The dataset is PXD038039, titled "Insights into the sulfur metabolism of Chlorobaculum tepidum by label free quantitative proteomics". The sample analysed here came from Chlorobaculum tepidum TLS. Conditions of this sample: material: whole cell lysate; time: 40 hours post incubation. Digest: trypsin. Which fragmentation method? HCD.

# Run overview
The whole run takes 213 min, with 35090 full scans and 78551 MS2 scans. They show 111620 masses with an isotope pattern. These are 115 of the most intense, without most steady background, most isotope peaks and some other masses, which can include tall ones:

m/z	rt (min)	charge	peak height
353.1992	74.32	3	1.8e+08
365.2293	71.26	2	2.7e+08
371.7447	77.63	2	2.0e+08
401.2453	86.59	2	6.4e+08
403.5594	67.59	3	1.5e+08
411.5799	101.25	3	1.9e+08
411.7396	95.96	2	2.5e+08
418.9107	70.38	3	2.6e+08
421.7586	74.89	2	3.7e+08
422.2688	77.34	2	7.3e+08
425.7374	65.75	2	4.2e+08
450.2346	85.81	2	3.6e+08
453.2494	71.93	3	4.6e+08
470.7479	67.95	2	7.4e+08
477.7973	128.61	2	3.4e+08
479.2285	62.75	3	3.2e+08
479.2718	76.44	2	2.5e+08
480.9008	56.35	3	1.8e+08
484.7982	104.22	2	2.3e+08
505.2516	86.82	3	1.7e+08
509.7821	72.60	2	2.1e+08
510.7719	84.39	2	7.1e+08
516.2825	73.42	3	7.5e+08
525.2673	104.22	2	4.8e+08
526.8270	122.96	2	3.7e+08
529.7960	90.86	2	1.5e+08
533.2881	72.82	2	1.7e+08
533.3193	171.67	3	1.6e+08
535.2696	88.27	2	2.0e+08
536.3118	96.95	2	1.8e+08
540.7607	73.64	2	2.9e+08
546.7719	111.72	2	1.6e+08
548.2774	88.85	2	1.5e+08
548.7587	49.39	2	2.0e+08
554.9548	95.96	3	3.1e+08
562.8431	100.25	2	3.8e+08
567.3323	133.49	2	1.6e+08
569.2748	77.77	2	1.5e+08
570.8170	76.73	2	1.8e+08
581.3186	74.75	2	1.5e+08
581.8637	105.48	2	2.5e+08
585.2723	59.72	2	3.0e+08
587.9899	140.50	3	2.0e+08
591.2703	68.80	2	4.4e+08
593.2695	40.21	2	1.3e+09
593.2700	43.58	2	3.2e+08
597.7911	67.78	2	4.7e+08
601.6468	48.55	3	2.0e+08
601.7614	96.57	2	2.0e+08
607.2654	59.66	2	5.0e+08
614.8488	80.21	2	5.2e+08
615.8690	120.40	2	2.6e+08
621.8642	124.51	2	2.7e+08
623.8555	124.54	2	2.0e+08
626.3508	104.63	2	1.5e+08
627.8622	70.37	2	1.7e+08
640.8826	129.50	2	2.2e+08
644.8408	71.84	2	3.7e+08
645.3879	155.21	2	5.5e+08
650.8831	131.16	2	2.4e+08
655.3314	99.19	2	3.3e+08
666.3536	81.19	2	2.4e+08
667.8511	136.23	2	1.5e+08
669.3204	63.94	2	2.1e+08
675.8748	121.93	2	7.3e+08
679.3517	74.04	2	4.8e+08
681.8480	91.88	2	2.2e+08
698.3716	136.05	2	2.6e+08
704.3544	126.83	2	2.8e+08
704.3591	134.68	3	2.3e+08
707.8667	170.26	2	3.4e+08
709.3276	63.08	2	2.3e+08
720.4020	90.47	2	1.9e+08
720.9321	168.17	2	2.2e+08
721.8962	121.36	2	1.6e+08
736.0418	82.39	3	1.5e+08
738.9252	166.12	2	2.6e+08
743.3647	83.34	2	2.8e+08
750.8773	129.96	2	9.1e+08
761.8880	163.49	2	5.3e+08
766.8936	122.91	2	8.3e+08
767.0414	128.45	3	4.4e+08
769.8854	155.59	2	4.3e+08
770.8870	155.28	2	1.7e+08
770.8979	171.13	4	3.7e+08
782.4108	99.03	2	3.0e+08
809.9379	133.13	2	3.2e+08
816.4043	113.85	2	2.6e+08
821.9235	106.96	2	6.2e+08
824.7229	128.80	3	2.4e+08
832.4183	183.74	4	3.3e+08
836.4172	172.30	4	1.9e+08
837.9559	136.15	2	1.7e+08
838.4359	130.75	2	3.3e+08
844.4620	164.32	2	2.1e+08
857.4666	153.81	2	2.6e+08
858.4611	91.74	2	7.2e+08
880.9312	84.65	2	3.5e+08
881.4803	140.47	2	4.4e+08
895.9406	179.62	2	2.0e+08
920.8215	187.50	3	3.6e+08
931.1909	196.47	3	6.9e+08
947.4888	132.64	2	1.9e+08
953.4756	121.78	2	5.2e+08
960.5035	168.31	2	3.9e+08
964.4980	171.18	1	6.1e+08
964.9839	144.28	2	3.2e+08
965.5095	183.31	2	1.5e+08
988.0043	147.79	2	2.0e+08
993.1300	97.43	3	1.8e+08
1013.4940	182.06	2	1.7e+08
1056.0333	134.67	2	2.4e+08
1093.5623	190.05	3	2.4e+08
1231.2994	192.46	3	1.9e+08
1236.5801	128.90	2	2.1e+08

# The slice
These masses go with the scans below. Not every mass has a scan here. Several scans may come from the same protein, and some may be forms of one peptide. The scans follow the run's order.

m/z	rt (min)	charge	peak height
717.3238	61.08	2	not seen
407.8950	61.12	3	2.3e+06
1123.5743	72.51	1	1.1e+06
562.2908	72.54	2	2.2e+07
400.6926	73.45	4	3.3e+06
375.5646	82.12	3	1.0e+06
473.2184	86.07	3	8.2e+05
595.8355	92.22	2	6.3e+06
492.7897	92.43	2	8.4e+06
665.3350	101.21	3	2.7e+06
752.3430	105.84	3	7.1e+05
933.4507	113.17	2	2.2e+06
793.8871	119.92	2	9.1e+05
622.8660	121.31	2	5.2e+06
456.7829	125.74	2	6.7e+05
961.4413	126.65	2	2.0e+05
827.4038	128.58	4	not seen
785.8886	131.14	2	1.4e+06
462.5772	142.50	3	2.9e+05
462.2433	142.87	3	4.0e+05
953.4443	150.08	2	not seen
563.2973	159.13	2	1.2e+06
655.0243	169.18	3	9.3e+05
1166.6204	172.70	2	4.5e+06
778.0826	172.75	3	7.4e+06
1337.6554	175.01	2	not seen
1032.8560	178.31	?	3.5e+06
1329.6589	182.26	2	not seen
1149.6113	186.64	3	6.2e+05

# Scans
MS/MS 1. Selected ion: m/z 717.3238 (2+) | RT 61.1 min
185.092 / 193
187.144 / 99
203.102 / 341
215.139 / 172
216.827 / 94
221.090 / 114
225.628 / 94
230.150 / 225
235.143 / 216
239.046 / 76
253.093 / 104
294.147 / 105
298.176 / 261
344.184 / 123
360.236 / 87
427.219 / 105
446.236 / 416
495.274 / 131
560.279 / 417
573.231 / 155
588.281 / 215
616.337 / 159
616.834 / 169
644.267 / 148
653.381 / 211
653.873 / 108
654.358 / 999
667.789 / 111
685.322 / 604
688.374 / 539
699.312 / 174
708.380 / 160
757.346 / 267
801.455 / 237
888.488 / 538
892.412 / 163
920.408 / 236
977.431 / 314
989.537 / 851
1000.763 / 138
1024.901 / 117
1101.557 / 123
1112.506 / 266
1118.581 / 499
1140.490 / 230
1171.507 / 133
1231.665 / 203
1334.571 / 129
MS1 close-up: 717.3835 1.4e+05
What each peak is:
ion	m/z
y2-CH4SO	230.150
y2	294.147
b5	573.231
b6	644.267
precursor-CH4SO++	685.322
b7	757.346
a8	892.412
b8	920.408
b9	977.431
a10	1112.506
b10	1140.490
Best match: GRDEDALYGYM(ox)K
Probability correct: 90%
Could also be: none in contention
Source protein: magnesium chelatase (CT1955, H2VFJ5)
Likely co-fragmented peptide: TTLETSLKNPSSR (2+, m/z 717.38): b2 203.102, y4 446.236, y5 560.279, y6 688.374, y7 801.455, y8 888.488, y9 989.537, y10 1118.581, y11 1231.665

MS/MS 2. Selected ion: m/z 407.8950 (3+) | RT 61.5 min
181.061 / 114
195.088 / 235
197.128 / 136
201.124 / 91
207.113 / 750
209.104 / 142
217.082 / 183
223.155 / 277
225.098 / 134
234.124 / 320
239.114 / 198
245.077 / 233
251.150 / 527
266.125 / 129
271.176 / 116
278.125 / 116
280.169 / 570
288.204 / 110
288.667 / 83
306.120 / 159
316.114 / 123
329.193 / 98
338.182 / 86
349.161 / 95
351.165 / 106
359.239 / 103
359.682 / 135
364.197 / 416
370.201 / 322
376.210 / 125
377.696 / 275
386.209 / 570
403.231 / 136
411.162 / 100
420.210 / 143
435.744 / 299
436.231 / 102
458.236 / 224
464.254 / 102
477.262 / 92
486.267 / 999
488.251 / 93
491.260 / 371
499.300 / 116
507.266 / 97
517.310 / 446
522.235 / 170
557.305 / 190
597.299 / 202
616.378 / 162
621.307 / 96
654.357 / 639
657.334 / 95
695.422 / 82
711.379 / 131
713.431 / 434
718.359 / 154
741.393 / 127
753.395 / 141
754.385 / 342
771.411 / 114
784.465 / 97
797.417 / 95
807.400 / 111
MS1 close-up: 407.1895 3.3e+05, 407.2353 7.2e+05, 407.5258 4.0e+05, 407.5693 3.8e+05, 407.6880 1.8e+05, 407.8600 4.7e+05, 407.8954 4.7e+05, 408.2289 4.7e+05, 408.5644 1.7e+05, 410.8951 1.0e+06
What each peak is:
ion	m/z
a2	223.155
b2	251.150
y4++	280.169
int HTV	338.182
y9+++	370.201
y6-NH3++	377.696
y6++	386.209
y3	403.231
y7++	435.744
y8-H2O++	477.262
y8++	486.267
int PDRLD	597.299
y5-NH3	657.334
y6-H2O	753.395
y6-NH3	754.385
y6	771.411
Best match: LHTVPDRLDR
Probability correct: 98%
Could also be: none in contention
Source protein: magnesium chelatase (CT1955, H2VFJ5)
Likely co-fragmented peptide: LQGHAPVGTAIR (3+, m/z 407.24): y2 288.204, y3 359.239, b4 436.231, b5 507.266, y5 517.310, y6 616.378, y7 713.431, y8 784.465

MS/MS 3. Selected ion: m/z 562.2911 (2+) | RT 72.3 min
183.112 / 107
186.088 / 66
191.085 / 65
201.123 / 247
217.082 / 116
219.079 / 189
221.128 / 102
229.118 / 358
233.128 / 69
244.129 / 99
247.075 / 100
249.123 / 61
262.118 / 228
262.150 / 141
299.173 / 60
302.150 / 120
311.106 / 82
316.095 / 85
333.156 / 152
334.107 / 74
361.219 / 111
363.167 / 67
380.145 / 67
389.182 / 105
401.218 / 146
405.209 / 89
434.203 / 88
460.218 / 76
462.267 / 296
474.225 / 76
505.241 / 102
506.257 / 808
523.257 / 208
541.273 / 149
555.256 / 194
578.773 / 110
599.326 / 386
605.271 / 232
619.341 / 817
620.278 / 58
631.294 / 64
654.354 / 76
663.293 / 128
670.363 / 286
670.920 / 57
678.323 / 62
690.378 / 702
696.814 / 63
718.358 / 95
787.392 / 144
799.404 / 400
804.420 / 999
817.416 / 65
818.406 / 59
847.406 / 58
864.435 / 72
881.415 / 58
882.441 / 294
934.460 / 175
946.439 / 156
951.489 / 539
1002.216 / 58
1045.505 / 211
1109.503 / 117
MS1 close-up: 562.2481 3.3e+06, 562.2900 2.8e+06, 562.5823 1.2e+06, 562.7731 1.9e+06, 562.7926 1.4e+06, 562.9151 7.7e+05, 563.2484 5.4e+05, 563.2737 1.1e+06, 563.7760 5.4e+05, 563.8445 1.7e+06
What each peak is:
ion	m/z
int NAI	299.173
b3-H2O	302.150
int FNA	333.156
int TFN	363.167
y3	405.209
b4	434.203
b5	505.241
y4	506.257
y5	619.341
y6	690.378
y7-NH3	787.392
y7	804.420
y8-NH3	934.460
y8	951.489
Best match: ATFNAITTER
Probability correct: 99%
Could also be: none in contention
Source protein: magnesium chelatase (CT1955, H2VFJ5)
Likely co-fragmented peptide: IDMSEYM(ox)EAHTVSR (3+, m/z 562.25): b2 229.118, y2 262.150, y3 361.219, y4 462.267, y5 599.326, y6 670.363, y7 799.404, y8 946.439, y9 1109.503

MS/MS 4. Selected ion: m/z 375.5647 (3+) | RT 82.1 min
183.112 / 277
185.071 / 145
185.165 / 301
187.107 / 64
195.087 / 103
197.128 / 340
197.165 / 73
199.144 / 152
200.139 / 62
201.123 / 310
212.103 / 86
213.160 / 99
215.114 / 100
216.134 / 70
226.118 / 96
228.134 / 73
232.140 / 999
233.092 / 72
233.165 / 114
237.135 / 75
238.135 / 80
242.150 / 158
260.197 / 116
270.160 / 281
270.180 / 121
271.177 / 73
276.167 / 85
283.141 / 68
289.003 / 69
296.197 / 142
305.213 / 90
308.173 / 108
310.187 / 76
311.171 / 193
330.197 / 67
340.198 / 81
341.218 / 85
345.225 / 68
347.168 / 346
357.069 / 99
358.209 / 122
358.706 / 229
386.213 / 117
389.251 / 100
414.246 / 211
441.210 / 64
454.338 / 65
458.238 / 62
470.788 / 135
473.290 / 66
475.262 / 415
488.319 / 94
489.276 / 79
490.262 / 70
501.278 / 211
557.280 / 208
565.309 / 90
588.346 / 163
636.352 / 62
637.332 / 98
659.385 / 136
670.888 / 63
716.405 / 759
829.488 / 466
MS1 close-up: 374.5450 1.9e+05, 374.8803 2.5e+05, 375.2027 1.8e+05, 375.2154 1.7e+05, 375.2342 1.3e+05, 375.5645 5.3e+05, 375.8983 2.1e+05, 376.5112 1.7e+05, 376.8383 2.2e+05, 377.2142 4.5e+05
What each peak is:
ion	m/z
int VL-CO	185.165
b2	197.128
int VV	199.144
int VL	213.160
y2-NH3	215.114
y2	232.140
y4++	238.135
int LGA	242.150
int VLG	270.180
b3	296.197
y6++	330.197
int VLGA	341.218
y3	347.168
y7++	358.706
y4-NH3	458.238
y4	475.262
y5	588.346
y6	659.385
y7	716.405
y8	829.488
Best match: PVVLGAIKDGR
Probability correct: 99%
Could also be: none in contention
Source protein: magnesium chelatase (CT1955, H2VFJ5)

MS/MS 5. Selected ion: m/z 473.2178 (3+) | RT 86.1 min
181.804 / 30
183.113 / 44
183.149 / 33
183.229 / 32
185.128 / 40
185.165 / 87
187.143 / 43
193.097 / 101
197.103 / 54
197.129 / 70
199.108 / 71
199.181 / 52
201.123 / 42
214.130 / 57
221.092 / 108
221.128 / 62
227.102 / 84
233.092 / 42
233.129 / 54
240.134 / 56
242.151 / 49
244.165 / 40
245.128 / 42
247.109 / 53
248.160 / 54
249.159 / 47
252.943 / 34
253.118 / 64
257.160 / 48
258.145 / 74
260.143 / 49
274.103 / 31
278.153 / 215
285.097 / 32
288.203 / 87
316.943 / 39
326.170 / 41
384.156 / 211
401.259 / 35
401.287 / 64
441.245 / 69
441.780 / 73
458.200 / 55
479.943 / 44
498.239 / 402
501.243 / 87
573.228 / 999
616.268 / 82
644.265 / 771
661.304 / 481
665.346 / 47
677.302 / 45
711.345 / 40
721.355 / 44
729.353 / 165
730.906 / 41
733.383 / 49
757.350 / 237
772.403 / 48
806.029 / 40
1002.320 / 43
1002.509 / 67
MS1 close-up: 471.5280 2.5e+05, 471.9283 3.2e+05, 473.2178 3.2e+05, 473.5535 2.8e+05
Against scan 1, this peptide measures about 16.00 Da lighter. The peaks in common include scan 1's b5, b6 and b7. Moved by the same mass: scan 1's y2 to 278.153.
What each peak is:
ion	m/z
int AL	185.128
b2-NH3	197.103
b2	214.130
b4-NH3++	221.092
y2-H2O	260.143
y2	278.153
int YGY	384.156
b4	458.200
y4	498.239
b5	573.228
a6	616.268
b6	644.265
y5	661.304
a7	729.353
b7	757.350
Best match: GRDEDALYGYMK
Probability correct: 99%
Could also be: none in contention
Source protein: magnesium chelatase (CT1955, H2VFJ5)

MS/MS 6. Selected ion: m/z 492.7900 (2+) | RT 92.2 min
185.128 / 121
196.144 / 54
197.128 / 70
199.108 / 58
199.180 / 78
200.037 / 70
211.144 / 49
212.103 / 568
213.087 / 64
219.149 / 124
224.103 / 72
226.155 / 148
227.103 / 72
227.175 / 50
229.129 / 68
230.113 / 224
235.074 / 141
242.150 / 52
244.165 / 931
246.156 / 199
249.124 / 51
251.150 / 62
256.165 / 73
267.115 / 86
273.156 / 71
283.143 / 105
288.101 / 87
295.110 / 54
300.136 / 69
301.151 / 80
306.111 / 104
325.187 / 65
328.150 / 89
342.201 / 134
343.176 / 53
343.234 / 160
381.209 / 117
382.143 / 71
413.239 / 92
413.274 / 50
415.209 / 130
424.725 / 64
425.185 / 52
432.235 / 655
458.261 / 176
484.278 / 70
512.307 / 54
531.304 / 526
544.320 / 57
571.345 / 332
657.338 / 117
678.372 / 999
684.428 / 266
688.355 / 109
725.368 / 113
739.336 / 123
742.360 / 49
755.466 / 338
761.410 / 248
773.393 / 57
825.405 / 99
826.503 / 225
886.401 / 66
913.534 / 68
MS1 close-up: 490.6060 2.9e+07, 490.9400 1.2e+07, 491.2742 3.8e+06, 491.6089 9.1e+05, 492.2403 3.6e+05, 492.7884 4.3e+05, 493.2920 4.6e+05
What each peak is:
ion	m/z
b3-H2O	212.103
y2-H2O	226.155
b3	230.113
y2	244.165
int AAL	256.165
a4	273.156
b4-H2O	283.143
b4	301.151
int LLD	342.201
y3	343.234
int ALLD	413.239
y4	458.261
precursor-NH3++	484.278
y5	571.345
y6	684.428
y7	755.466
y8	826.503
y9	913.534
Best match: ASAALLDVPK
Probability correct: 99%
Could also be: none in contention
Source protein: magnesium chelatase (CT1955, H2VFJ5)
Likely co-fragmented peptide: ASM(ox)FVWAR (2+, m/z 492.24): y2 246.156, b3 306.111, y3 432.235, y4 531.304, y5 678.372, y6 825.405

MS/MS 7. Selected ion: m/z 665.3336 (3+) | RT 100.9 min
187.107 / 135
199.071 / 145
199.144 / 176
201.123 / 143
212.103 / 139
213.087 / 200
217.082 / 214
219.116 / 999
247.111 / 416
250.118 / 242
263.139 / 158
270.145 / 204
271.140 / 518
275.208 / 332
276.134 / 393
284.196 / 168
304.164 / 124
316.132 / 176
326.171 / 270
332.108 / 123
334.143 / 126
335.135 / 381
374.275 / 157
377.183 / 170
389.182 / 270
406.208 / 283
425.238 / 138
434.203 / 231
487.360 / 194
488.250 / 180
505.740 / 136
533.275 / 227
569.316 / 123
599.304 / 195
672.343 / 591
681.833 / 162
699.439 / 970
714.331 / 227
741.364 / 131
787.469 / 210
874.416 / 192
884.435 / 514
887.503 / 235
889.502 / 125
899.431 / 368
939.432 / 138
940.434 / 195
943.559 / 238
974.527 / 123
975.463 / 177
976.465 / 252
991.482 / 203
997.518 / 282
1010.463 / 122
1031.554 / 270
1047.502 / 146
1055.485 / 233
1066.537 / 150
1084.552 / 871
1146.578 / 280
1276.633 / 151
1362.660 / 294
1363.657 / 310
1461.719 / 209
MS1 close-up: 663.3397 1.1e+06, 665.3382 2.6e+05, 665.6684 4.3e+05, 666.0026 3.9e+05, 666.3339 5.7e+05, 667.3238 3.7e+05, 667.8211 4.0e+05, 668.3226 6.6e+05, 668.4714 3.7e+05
What each peak is:
ion	m/z
b3	271.140
y2	275.208
int PDI	326.171
int SED	332.108
int GNY	335.135
y3	374.275
int NYV	377.183
a4	406.208
int PDIV	425.238
b4	434.203
y4	487.360
b5	533.275
y13++	681.833
y6	699.439
y8	887.503
y9	974.527
y10	1031.554
y11	1146.578
y13	1362.660
y13 13C	1363.657
y14	1461.719
Best match: VGNYVVSEDGSGMPDIVKK
Probability correct: 99%
Could also be: none in contention
Source protein: magnesium chelatase (CT1955, H2VFJ5)

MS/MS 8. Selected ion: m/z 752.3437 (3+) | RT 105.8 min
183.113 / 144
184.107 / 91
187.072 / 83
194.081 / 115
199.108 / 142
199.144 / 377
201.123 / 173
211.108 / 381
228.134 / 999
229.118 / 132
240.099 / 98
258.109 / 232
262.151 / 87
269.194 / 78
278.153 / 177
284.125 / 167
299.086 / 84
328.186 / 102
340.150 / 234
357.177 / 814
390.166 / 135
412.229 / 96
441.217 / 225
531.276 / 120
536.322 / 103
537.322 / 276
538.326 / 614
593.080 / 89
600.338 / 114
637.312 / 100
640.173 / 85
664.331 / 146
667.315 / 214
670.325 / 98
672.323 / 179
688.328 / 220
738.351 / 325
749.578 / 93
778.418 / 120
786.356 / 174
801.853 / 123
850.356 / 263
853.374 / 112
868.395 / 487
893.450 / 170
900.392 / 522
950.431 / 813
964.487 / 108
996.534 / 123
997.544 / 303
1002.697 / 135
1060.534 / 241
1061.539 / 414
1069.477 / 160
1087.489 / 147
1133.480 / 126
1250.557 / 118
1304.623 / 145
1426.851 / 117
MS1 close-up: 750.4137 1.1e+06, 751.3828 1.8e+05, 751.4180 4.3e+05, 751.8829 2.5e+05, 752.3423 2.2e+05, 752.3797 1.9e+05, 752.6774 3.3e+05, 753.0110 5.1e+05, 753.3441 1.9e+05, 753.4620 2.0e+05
What each peak is:
ion	m/z
int DA	187.072
int PT	199.108
int EV-CO	201.123
b2-NH3	211.108
b2	228.134
int EV	229.118
int QE-H2O	240.099
int QE	258.109
y2	278.153
int PDA	284.125
b3-NH3	340.150
b3	357.177
int PEY	390.166
y3	441.217
y5	667.315
y6	738.351
y7	853.374
y15-CH4SO++	868.395
y15++	900.392
y8	950.431
y9-H2O	1069.477
y9	1087.489
y10	1250.557
Best match: VQEVPTM(ox)GFYHPDAPEYMK
Probability correct: 99%
Could also be: none in contention
Source protein: magnesium chelatase (CT1955, H2VFJ5)

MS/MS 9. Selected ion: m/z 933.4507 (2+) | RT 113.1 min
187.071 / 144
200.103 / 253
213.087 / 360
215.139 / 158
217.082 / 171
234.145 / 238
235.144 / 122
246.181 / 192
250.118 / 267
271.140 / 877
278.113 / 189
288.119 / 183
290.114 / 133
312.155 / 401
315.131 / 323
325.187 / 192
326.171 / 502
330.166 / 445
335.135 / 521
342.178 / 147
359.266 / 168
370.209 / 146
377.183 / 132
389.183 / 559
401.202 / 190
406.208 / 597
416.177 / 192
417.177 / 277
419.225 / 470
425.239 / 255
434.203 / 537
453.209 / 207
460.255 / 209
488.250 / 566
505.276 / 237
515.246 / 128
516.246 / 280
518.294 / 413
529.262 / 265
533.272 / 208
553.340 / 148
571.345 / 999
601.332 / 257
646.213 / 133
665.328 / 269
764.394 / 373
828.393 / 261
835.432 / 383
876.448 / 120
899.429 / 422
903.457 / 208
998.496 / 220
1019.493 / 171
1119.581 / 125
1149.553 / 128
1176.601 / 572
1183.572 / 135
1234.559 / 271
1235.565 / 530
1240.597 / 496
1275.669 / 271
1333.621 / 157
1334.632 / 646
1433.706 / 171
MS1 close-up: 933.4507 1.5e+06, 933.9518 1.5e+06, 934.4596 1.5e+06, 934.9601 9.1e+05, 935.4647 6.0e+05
Compared with scan 7, the neutral mass is about 128.09 Da lighter. Recurring here: that scan's b3, b4 and b5. Moved by the same mass: scan 7's y3 to 246.181 (y2 here), y4 to 359.266 (y3 here), y6 to 571.345 (y5 here), y10 to 903.457 (y9 here), y13 to 1234.559 (y12 here).
What each peak is:
ion	m/z
y2	246.181
b3	271.140
int PDI	326.171
int GNY	335.135
y3	359.266
int NYV	377.183
a4	406.208
b4-NH3	417.177
int PDIV	425.239
b4	434.203
a5	505.276
b5-NH3	516.246
b5	533.272
y5-H2O	553.340
y5	571.345
y9	903.457
y12	1234.559
y13	1333.621
Best match: VGNYVVSEDGSGMPDIVK
Probability correct: 90%
Could also be: none in contention
Source protein: magnesium chelatase (CT1955, H2VFJ5)

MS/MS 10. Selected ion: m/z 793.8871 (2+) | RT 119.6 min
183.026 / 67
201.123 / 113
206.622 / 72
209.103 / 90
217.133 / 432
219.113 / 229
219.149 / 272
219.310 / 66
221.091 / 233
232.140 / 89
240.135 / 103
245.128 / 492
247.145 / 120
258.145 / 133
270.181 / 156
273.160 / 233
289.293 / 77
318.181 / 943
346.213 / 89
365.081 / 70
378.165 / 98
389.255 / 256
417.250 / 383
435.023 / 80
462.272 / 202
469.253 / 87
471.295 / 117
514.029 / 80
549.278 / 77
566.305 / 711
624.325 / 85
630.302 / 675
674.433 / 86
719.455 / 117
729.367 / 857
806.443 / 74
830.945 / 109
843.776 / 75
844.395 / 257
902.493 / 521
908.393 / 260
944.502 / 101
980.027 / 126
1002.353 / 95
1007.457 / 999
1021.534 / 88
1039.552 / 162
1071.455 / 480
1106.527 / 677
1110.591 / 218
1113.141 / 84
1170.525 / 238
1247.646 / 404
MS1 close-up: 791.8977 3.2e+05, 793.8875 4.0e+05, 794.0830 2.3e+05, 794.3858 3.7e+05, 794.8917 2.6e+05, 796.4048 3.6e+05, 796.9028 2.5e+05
What each peak is:
ion	m/z
y2	232.140
b3	318.181
int FVV	346.213
int VYD	378.165
a4	389.255
b4	417.250
y5-CH4SO	469.253
y6-CH4SO	566.305
y6	630.302
y7-CH4SO	729.367
y8-CH4SO	844.395
y8	908.393
y9-CH4SO	1007.457
y9	1071.455
y10-CH4SO	1106.527
y10	1170.525
Best match: VAFVVYDYPPGM(ox)GR
Probability correct: 90%
Could also be: none in contention
Source protein: magnesium chelatase (CT1955, H2VFJ5)

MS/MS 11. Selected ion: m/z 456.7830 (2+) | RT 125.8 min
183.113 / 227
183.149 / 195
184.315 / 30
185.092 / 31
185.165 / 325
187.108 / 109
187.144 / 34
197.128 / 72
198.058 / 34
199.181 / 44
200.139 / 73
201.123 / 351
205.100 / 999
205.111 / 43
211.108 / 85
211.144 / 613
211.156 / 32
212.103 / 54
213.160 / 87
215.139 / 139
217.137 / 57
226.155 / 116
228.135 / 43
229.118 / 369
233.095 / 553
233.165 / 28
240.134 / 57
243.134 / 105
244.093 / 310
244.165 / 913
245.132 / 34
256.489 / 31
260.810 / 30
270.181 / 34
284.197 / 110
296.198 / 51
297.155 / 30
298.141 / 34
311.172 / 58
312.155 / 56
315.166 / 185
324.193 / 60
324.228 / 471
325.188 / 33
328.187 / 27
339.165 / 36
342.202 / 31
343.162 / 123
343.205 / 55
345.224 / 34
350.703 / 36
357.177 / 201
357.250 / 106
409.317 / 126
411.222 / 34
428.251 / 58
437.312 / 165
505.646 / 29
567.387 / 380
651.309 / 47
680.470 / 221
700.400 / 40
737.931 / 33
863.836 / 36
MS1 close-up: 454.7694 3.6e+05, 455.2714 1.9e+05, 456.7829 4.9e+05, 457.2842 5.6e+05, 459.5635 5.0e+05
What each peak is:
ion	m/z
a2	205.100
y2-H2O	226.155
b2	233.095
y2	244.165
y5++	284.197
int LPL	324.228
y3	357.250
int LPLI	437.312
y5	567.387
y6	680.470
Best match: TMLPLIPK
Probability correct: 95%
Could also be: none in contention
Source protein: magnesium chelatase (CT1955, H2VFJ5)

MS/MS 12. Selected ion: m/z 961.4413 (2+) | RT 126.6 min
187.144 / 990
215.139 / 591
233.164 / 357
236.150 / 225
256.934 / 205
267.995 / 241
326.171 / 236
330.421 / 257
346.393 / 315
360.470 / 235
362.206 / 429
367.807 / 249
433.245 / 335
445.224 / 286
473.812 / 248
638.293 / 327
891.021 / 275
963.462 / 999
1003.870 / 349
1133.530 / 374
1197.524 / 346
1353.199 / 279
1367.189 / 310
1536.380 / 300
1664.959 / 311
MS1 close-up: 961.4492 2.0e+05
What each peak is:
ion	m/z
a2	187.144
b2	215.139
int PEV	326.171
b3	362.206
b4	433.245
y5	638.293
y8	963.462
y10-CH4SO	1133.530
y10	1197.524
Best match: TIFAYESM(ox)PEVMQMTK
Probability correct: 90%
Could also be: none in contention
Source protein: magnesium chelatase (CT1955, H2VFJ5)

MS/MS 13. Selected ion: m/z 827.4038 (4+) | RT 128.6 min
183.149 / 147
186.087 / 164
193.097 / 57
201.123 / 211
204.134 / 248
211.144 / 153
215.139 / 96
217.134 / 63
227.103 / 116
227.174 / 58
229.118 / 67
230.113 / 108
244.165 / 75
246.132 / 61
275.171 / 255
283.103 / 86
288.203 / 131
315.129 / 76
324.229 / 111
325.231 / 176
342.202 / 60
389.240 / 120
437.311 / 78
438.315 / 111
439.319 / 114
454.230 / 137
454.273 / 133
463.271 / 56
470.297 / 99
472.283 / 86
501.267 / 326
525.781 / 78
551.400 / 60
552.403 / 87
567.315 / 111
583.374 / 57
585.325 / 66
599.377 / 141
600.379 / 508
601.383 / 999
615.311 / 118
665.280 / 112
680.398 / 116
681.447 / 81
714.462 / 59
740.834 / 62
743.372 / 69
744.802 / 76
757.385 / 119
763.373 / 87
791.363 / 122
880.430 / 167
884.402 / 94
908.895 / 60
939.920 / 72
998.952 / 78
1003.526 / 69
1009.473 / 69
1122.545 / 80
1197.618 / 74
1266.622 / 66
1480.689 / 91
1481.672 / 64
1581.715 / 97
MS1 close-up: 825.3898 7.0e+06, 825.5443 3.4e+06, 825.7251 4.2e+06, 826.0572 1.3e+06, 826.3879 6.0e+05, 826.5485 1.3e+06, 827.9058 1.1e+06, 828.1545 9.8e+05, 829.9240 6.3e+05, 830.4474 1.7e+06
What each peak is:
ion	m/z
a2	201.123
y2	204.134
b2	229.118
y3	275.171
int NAE	315.129
int DLI	342.202
b4-H2O	454.230
int KDLI	470.297
y5	501.267
b10-H2O++	525.781
b5-H2O	567.315
b5	585.325
y6	615.311
b6-H2O	680.398
y13++	740.834
y7	743.372
y14++	791.363
y8	880.430
y15++	884.402
y16-NH3++	939.920
y17++	998.952
y9	1009.473
y10	1122.545
b11	1197.618
y14	1581.715
Best match: EVKDLIGQNAELTQWTDQDLEHQNPEAGK
Probability correct: 99%
Could also be: none in contention
Source protein: magnesium chelatase (CT1955, H2VFJ5)

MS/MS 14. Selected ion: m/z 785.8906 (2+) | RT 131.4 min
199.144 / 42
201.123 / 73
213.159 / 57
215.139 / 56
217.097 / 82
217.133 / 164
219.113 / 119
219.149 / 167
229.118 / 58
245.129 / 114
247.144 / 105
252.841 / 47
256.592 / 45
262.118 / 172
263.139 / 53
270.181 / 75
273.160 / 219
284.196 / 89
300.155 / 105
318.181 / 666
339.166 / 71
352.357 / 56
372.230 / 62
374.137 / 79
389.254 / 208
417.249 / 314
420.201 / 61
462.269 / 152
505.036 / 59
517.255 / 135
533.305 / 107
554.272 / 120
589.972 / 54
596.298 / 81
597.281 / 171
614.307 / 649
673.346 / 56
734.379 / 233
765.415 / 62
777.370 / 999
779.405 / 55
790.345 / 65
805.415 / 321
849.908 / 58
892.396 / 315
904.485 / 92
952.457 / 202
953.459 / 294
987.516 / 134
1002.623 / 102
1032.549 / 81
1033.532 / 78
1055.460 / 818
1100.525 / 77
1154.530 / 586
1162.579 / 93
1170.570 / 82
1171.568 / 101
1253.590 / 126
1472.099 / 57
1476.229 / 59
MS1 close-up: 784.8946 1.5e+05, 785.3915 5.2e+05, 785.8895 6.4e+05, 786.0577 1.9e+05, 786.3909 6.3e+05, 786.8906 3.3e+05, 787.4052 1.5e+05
Compared with scan 10, this peptide measures about 15.99 Da lighter. Shared peaks include scan 10's b3 and b4. Moved by the same mass: scan 10's y6 to 614.307, y8 to 892.396, y9 to 1055.460, y10 to 1154.530.
What each peak is:
ion	m/z
int VV	199.144
int AF	219.113
int FV-CO	219.149
int FV	247.144
int VY	263.139
b3	318.181
a4	389.254
b4	417.249
y4	420.201
y5	517.255
y6-NH3	597.281
y6	614.307
y7	777.370
y8	892.396
y9	1055.460
y10	1154.530
y11	1253.590
Best match: VAFVVYDYPPGMGR
Probability correct: 99%
Could also be: none in contention
Source protein: magnesium chelatase (CT1955, H2VFJ5)

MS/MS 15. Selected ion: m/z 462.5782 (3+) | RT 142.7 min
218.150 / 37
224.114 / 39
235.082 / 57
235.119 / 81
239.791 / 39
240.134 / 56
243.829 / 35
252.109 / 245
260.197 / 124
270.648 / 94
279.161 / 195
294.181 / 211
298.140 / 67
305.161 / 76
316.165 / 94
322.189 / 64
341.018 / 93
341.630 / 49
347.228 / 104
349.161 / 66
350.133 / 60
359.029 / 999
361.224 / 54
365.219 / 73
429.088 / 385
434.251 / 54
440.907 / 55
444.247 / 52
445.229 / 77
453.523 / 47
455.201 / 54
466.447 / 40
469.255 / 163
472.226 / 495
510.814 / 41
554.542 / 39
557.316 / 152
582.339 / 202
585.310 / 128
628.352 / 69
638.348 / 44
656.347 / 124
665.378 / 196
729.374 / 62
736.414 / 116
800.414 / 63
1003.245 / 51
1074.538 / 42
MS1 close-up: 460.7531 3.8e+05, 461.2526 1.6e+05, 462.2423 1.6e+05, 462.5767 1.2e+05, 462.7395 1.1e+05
What each peak is:
ion	m/z
y2-NH3	305.161
y2	322.189
precursor-CH4SO+++	440.907
b4-NH3	455.201
y3	469.255
b4	472.226
a5	557.316
y4	582.339
b5	585.310
a6	628.352
b6	656.347
y5-CH4SO	665.378
y5	729.374
y6-CH4SO	736.414
y6	800.414
Best match: SRNNIAM(ox)LFFR with an M+1 precursor
Probability correct: 99%
Could also be: none in contention
Source protein: magnesium chelatase (CT1955, H2VFJ5)

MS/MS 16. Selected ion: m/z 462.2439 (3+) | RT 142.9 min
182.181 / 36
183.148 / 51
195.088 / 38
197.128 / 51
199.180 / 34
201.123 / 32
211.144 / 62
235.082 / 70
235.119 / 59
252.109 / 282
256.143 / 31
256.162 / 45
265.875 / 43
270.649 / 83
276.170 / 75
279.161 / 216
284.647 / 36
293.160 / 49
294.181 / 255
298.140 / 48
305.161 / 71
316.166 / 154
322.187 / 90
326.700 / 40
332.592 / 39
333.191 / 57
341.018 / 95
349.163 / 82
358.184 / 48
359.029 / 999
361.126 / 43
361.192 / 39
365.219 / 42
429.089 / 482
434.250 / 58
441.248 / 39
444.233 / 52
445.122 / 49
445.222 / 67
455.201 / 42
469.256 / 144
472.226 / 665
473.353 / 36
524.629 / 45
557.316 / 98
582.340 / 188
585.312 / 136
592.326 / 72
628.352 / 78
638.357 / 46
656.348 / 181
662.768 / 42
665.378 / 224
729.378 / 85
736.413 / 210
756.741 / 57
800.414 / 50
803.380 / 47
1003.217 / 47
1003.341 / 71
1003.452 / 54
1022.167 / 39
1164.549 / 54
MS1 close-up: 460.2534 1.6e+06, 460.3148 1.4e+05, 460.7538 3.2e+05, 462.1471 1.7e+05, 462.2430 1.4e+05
What each peak is:
ion	m/z
b5-NH3++	284.647
b5++	293.160
y2-NH3	305.161
y2	322.187
b3	358.184
a4	444.233
b4-NH3	455.201
y3	469.256
b4	472.226
a5	557.316
y4	582.340
b5	585.312
a6	628.352
b6	656.348
y5-CH4SO	665.378
y5	729.378
y6-CH4SO	736.413
y6	800.414
b7	803.380
Best match: SRNNIAM(ox)LFFR
Probability correct: 99%
Could also be: none in contention
Source protein: magnesium chelatase (CT1955, H2VFJ5)

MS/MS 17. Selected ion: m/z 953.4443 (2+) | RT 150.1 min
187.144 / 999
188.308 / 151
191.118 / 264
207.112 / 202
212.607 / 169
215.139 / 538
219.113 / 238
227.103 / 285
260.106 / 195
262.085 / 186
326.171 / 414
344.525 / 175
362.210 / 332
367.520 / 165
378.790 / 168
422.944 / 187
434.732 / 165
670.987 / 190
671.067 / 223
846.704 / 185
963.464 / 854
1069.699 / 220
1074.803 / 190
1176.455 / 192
Compared with scan 12, the neutral mass is about 15.99 Da lighter. Recurring here: that scan's b2, b3 and y8.
What each peak is:
ion	m/z
a2	187.144
b2	215.139
int PEV	326.171
b3	362.210
y8	963.464
Best match: TIFAYESMPEVMQMTK
Probability correct: 60%
Could also be: none in contention
Source protein: magnesium chelatase (CT1955, H2VFJ5), if the peptide is right

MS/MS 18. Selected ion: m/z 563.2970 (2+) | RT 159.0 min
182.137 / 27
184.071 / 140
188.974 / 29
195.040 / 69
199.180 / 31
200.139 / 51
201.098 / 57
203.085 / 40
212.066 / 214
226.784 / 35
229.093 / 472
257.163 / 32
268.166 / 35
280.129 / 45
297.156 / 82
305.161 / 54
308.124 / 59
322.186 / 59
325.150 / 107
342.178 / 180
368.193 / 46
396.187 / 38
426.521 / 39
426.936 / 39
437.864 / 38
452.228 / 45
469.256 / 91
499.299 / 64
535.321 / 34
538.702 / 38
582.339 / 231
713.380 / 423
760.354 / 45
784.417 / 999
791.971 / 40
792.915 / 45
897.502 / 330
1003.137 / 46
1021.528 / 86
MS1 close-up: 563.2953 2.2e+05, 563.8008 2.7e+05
Against scan 16, this peptide measures about 259.13 Da lighter. Shared peaks include that scan's y2, y3 and y4.
What each peak is:
ion	m/z
a2	201.098
int AM	203.085
b2-NH3	212.066
b2	229.093
y2-NH3	305.161
y2	322.186
b3-NH3	325.150
b3	342.178
b4-NH3	396.187
y3-NH3	452.228
y3	469.256
y4	582.339
y5	713.380
y6	784.417
y7	897.502
Best match: NNIAMLFFR
Probability correct: 99%
Could also be: none in contention
Source protein: magnesium chelatase (CT1955, H2VFJ5)

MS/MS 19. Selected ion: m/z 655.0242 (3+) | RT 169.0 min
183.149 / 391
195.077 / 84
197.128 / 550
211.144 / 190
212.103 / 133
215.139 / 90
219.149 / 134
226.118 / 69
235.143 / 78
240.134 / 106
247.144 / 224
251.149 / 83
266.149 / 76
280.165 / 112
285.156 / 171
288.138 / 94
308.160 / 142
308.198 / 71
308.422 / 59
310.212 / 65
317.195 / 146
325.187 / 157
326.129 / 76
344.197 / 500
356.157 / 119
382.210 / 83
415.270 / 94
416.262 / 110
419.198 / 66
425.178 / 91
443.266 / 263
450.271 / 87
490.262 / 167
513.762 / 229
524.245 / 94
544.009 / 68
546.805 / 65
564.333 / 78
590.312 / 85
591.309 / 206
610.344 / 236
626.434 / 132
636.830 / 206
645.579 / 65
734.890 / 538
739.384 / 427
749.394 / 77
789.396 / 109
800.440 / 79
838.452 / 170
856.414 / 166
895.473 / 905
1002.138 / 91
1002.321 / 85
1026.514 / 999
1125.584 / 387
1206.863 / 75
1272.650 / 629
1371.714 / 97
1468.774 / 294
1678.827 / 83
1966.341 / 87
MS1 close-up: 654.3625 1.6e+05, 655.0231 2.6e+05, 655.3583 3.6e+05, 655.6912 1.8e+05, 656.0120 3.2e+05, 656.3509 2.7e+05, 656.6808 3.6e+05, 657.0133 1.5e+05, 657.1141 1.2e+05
What each peak is:
ion	m/z
int PL-CO	183.149
int PV	197.128
int PL	211.144
int NP	212.103
int VF-CO	219.149
int VF	247.144
b3	285.156
int VMG	288.138
int PLP	308.198
int LPV	310.212
y3	317.195
int LNP	325.187
int PVF	344.197
b4	382.210
y4	416.262
int PVFV	443.266
y10++	513.762
y6	610.344
y12++	636.830
y14++	734.890
y7	739.384
y8	838.452
y9	895.473
y10	1026.514
y11	1125.584
y12	1272.650
y13	1371.714
y14	1468.774
Best match: GLNPLPVFVMGVEGHVAAR
Probability correct: 99%
Could also be: none in contention
Source protein: magnesium chelatase (CT1955, H2VFJ5)

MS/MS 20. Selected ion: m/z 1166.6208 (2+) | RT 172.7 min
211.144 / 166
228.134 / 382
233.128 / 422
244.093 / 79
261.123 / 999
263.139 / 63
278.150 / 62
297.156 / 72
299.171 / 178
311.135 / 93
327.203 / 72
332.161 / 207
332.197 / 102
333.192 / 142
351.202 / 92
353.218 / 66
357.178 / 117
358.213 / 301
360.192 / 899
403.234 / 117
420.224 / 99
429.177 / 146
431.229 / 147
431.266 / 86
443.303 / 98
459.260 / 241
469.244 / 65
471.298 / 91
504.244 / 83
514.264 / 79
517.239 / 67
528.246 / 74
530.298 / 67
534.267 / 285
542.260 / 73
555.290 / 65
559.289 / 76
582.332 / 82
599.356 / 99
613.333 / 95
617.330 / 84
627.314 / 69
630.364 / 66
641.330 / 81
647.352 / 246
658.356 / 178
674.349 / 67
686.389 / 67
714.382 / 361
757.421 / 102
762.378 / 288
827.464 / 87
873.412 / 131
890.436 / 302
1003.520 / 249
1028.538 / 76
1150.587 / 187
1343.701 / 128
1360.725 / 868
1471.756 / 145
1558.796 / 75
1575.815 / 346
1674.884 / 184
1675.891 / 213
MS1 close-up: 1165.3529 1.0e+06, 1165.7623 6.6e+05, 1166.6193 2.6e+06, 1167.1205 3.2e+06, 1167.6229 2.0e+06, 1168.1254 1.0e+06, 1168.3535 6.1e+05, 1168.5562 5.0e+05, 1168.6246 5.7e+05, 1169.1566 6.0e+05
What each peak is:
ion	m/z
int PL	211.144
b2	228.134
int PY-CO	233.128
int QD	244.093
int PY	261.123
int YV	263.139
b3	299.171
int APY	332.161
y2	333.192
int IQD	357.178
int PLF	358.213
int PYV	360.192
y3	420.224
int APYV	431.229
int PYVV	459.260
int PLFI	471.298
int FIQD	504.244
y4-NH3	517.239
y4	534.267
b5-NH3	542.260
b5	559.289
int PLFIQ	599.356
a6	630.364
b6-NH3	641.330
y5	647.352
b6	658.356
int PYVVSQ	674.349
int PLFIQD	714.382
b7	757.421
y6	762.378
y7-NH3	873.412
y7	890.436
y8	1003.520
y9	1150.587
y11-NH3	1343.701
y11	1360.725
y12-NH3	1471.756
y13-NH3	1558.796
y13	1575.815
y14	1674.884
y14 13C	1675.891
Best match: LNAPYVVSQPLFIQDINSWK
Probability correct: 99%
Could also be: none in contention
Source protein: magnesium chelatase (CT1955, H2VFJ5)

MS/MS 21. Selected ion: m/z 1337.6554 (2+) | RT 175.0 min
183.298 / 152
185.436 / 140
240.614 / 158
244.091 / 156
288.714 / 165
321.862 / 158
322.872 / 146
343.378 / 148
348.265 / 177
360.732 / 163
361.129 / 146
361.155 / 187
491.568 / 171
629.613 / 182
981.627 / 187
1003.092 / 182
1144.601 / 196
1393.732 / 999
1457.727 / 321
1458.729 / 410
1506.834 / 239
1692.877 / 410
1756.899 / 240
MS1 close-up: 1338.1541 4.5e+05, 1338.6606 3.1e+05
What each peak is:
ion	m/z
y10	1144.601
y13-CH4SO	1393.732
y13	1457.727
y13 13C	1458.729
y16-CH4SO	1692.877
y16	1756.899
Best match: LQNEGYNVGELPESPEALLAM(ox)LDR
Probability correct: 60%
Could also be: none in contention
Source protein: magnesium chelatase (CT1955, H2VFJ5), if the peptide is right

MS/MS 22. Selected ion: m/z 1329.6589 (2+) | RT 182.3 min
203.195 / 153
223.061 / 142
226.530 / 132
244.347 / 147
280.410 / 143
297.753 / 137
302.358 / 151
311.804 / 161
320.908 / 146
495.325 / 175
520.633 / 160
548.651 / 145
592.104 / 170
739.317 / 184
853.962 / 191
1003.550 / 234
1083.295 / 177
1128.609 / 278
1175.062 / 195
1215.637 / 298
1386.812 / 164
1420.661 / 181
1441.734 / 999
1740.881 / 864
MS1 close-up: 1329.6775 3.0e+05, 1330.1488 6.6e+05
What each peak is:
ion	m/z
y10	1128.609
y11	1215.637
y13	1441.734
y16	1740.881
Best match: LQNEGYNVGELPESPEALLAMLDR
Probability correct: 60%
Could also be: none in contention
Source protein: magnesium chelatase (CT1955, H2VFJ5), if the peptide is right

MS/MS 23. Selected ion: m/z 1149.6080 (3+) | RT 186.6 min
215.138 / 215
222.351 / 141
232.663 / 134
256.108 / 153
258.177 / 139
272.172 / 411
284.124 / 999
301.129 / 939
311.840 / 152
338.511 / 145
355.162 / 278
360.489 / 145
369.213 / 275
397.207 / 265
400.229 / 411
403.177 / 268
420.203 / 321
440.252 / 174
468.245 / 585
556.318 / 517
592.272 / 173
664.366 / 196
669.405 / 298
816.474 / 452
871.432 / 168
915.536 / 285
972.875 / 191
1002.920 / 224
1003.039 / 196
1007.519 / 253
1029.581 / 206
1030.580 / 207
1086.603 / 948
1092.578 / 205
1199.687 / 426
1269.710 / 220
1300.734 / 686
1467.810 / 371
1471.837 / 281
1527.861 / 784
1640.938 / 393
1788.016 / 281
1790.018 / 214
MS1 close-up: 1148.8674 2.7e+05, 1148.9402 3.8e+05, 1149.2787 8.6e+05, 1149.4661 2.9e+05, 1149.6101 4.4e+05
What each peak is:
ion	m/z
int LT	215.138
y2	272.172
int PGE	284.124
b3	301.129
int PGEI	397.207
y3	400.229
int PGEIA	468.245
y5	556.318
y6	669.405
y7	816.474
y8	915.536
y9	1029.581
y9 13C	1030.580
y10	1086.603
y11	1199.687
y12	1300.734
y15	1527.861
y16	1640.938
y17	1788.016
Best match: WGGFPGEIAPVGVDKM(ox)FLGGLTLGNVFIGVQPR with an M+2 precursor
Probability correct: 65%
Could also be: WGGFP(ox)GEIAPVGVDKMFLGGLTLGNVFIGVQPR with an M+2 precursor (prob. 20%)
Source protein: magnesium chelatase (CT1955, H2VFJ5)

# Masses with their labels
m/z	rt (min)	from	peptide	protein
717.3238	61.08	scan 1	GRDEDALYGYM(ox)K	magnesium chelatase (H2VFJ5)
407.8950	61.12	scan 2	LHTVPDRLDR	magnesium chelatase (H2VFJ5)
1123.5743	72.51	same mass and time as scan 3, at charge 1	ATFNAITTER	magnesium chelatase (H2VFJ5)
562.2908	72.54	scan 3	ATFNAITTER	magnesium chelatase (H2VFJ5)
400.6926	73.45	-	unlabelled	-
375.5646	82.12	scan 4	PVVLGAIKDGR	magnesium chelatase (H2VFJ5)
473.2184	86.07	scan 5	GRDEDALYGYMK	magnesium chelatase (H2VFJ5)
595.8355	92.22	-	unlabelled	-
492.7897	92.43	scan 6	ASAALLDVPK	magnesium chelatase (H2VFJ5)
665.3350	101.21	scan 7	VGNYVVSEDGSGMPDIVKK	magnesium chelatase (H2VFJ5)
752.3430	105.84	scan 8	VQEVPTM(ox)GFYHPDAPEYMK	magnesium chelatase (H2VFJ5)
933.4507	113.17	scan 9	VGNYVVSEDGSGMPDIVK	magnesium chelatase (H2VFJ5)
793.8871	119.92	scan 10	VAFVVYDYPPGM(ox)GR	magnesium chelatase (H2VFJ5)
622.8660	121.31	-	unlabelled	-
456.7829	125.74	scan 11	TMLPLIPK	magnesium chelatase (H2VFJ5)
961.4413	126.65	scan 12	TIFAYESM(ox)PEVMQMTK	magnesium chelatase (H2VFJ5)
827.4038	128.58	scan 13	EVKDLIGQNAELTQWTDQDLEHQNPEAGK	magnesium chelatase (H2VFJ5)
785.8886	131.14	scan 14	VAFVVYDYPPGMGR	magnesium chelatase (H2VFJ5)
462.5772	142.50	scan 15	SRNNIAM(ox)LFFR with an M+1 precursor	magnesium chelatase (H2VFJ5)
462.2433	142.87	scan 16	SRNNIAM(ox)LFFR	magnesium chelatase (H2VFJ5)
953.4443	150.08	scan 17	TIFAYESMPEVMQMTK (uncertain)	magnesium chelatase (H2VFJ5), if the peptide is right
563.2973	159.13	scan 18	NNIAMLFFR	magnesium chelatase (H2VFJ5)
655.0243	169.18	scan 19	GLNPLPVFVMGVEGHVAAR	magnesium chelatase (H2VFJ5)
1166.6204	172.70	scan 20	LNAPYVVSQPLFIQDINSWK	magnesium chelatase (H2VFJ5)
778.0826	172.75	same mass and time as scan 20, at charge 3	LNAPYVVSQPLFIQDINSWK	magnesium chelatase (H2VFJ5)
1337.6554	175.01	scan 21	LQNEGYNVGELPESPEALLAM(ox)LDR (uncertain)	magnesium chelatase (H2VFJ5), if the peptide is right
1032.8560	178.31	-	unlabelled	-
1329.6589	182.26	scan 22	LQNEGYNVGELPESPEALLAMLDR (uncertain)	magnesium chelatase (H2VFJ5), if the peptide is right
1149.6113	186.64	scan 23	WGGFPGEIAPVGVDKM(ox)FLGGLTLGNVFIGVQPR with an M+2 precursor (site uncertain)	magnesium chelatase (H2VFJ5)

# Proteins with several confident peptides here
- Scans 1, 2, 3, 4, 5, 6, 7, 8, 9, 10, 11, 12, 13, 14, 15, 16, 18, 19, 20 and 23: 17 peptides of magnesium chelatase (CT1955, H2VFJ5). These scans cover residues 51-79, 112-146, 154-165, 172-179, 223-241, 259-269, 290-308, 351-370, 394-414, 435-448, 450-459, 510-519 and 528-560 of its 1295 residues. Scans 17, 21 and 22 may belong here too.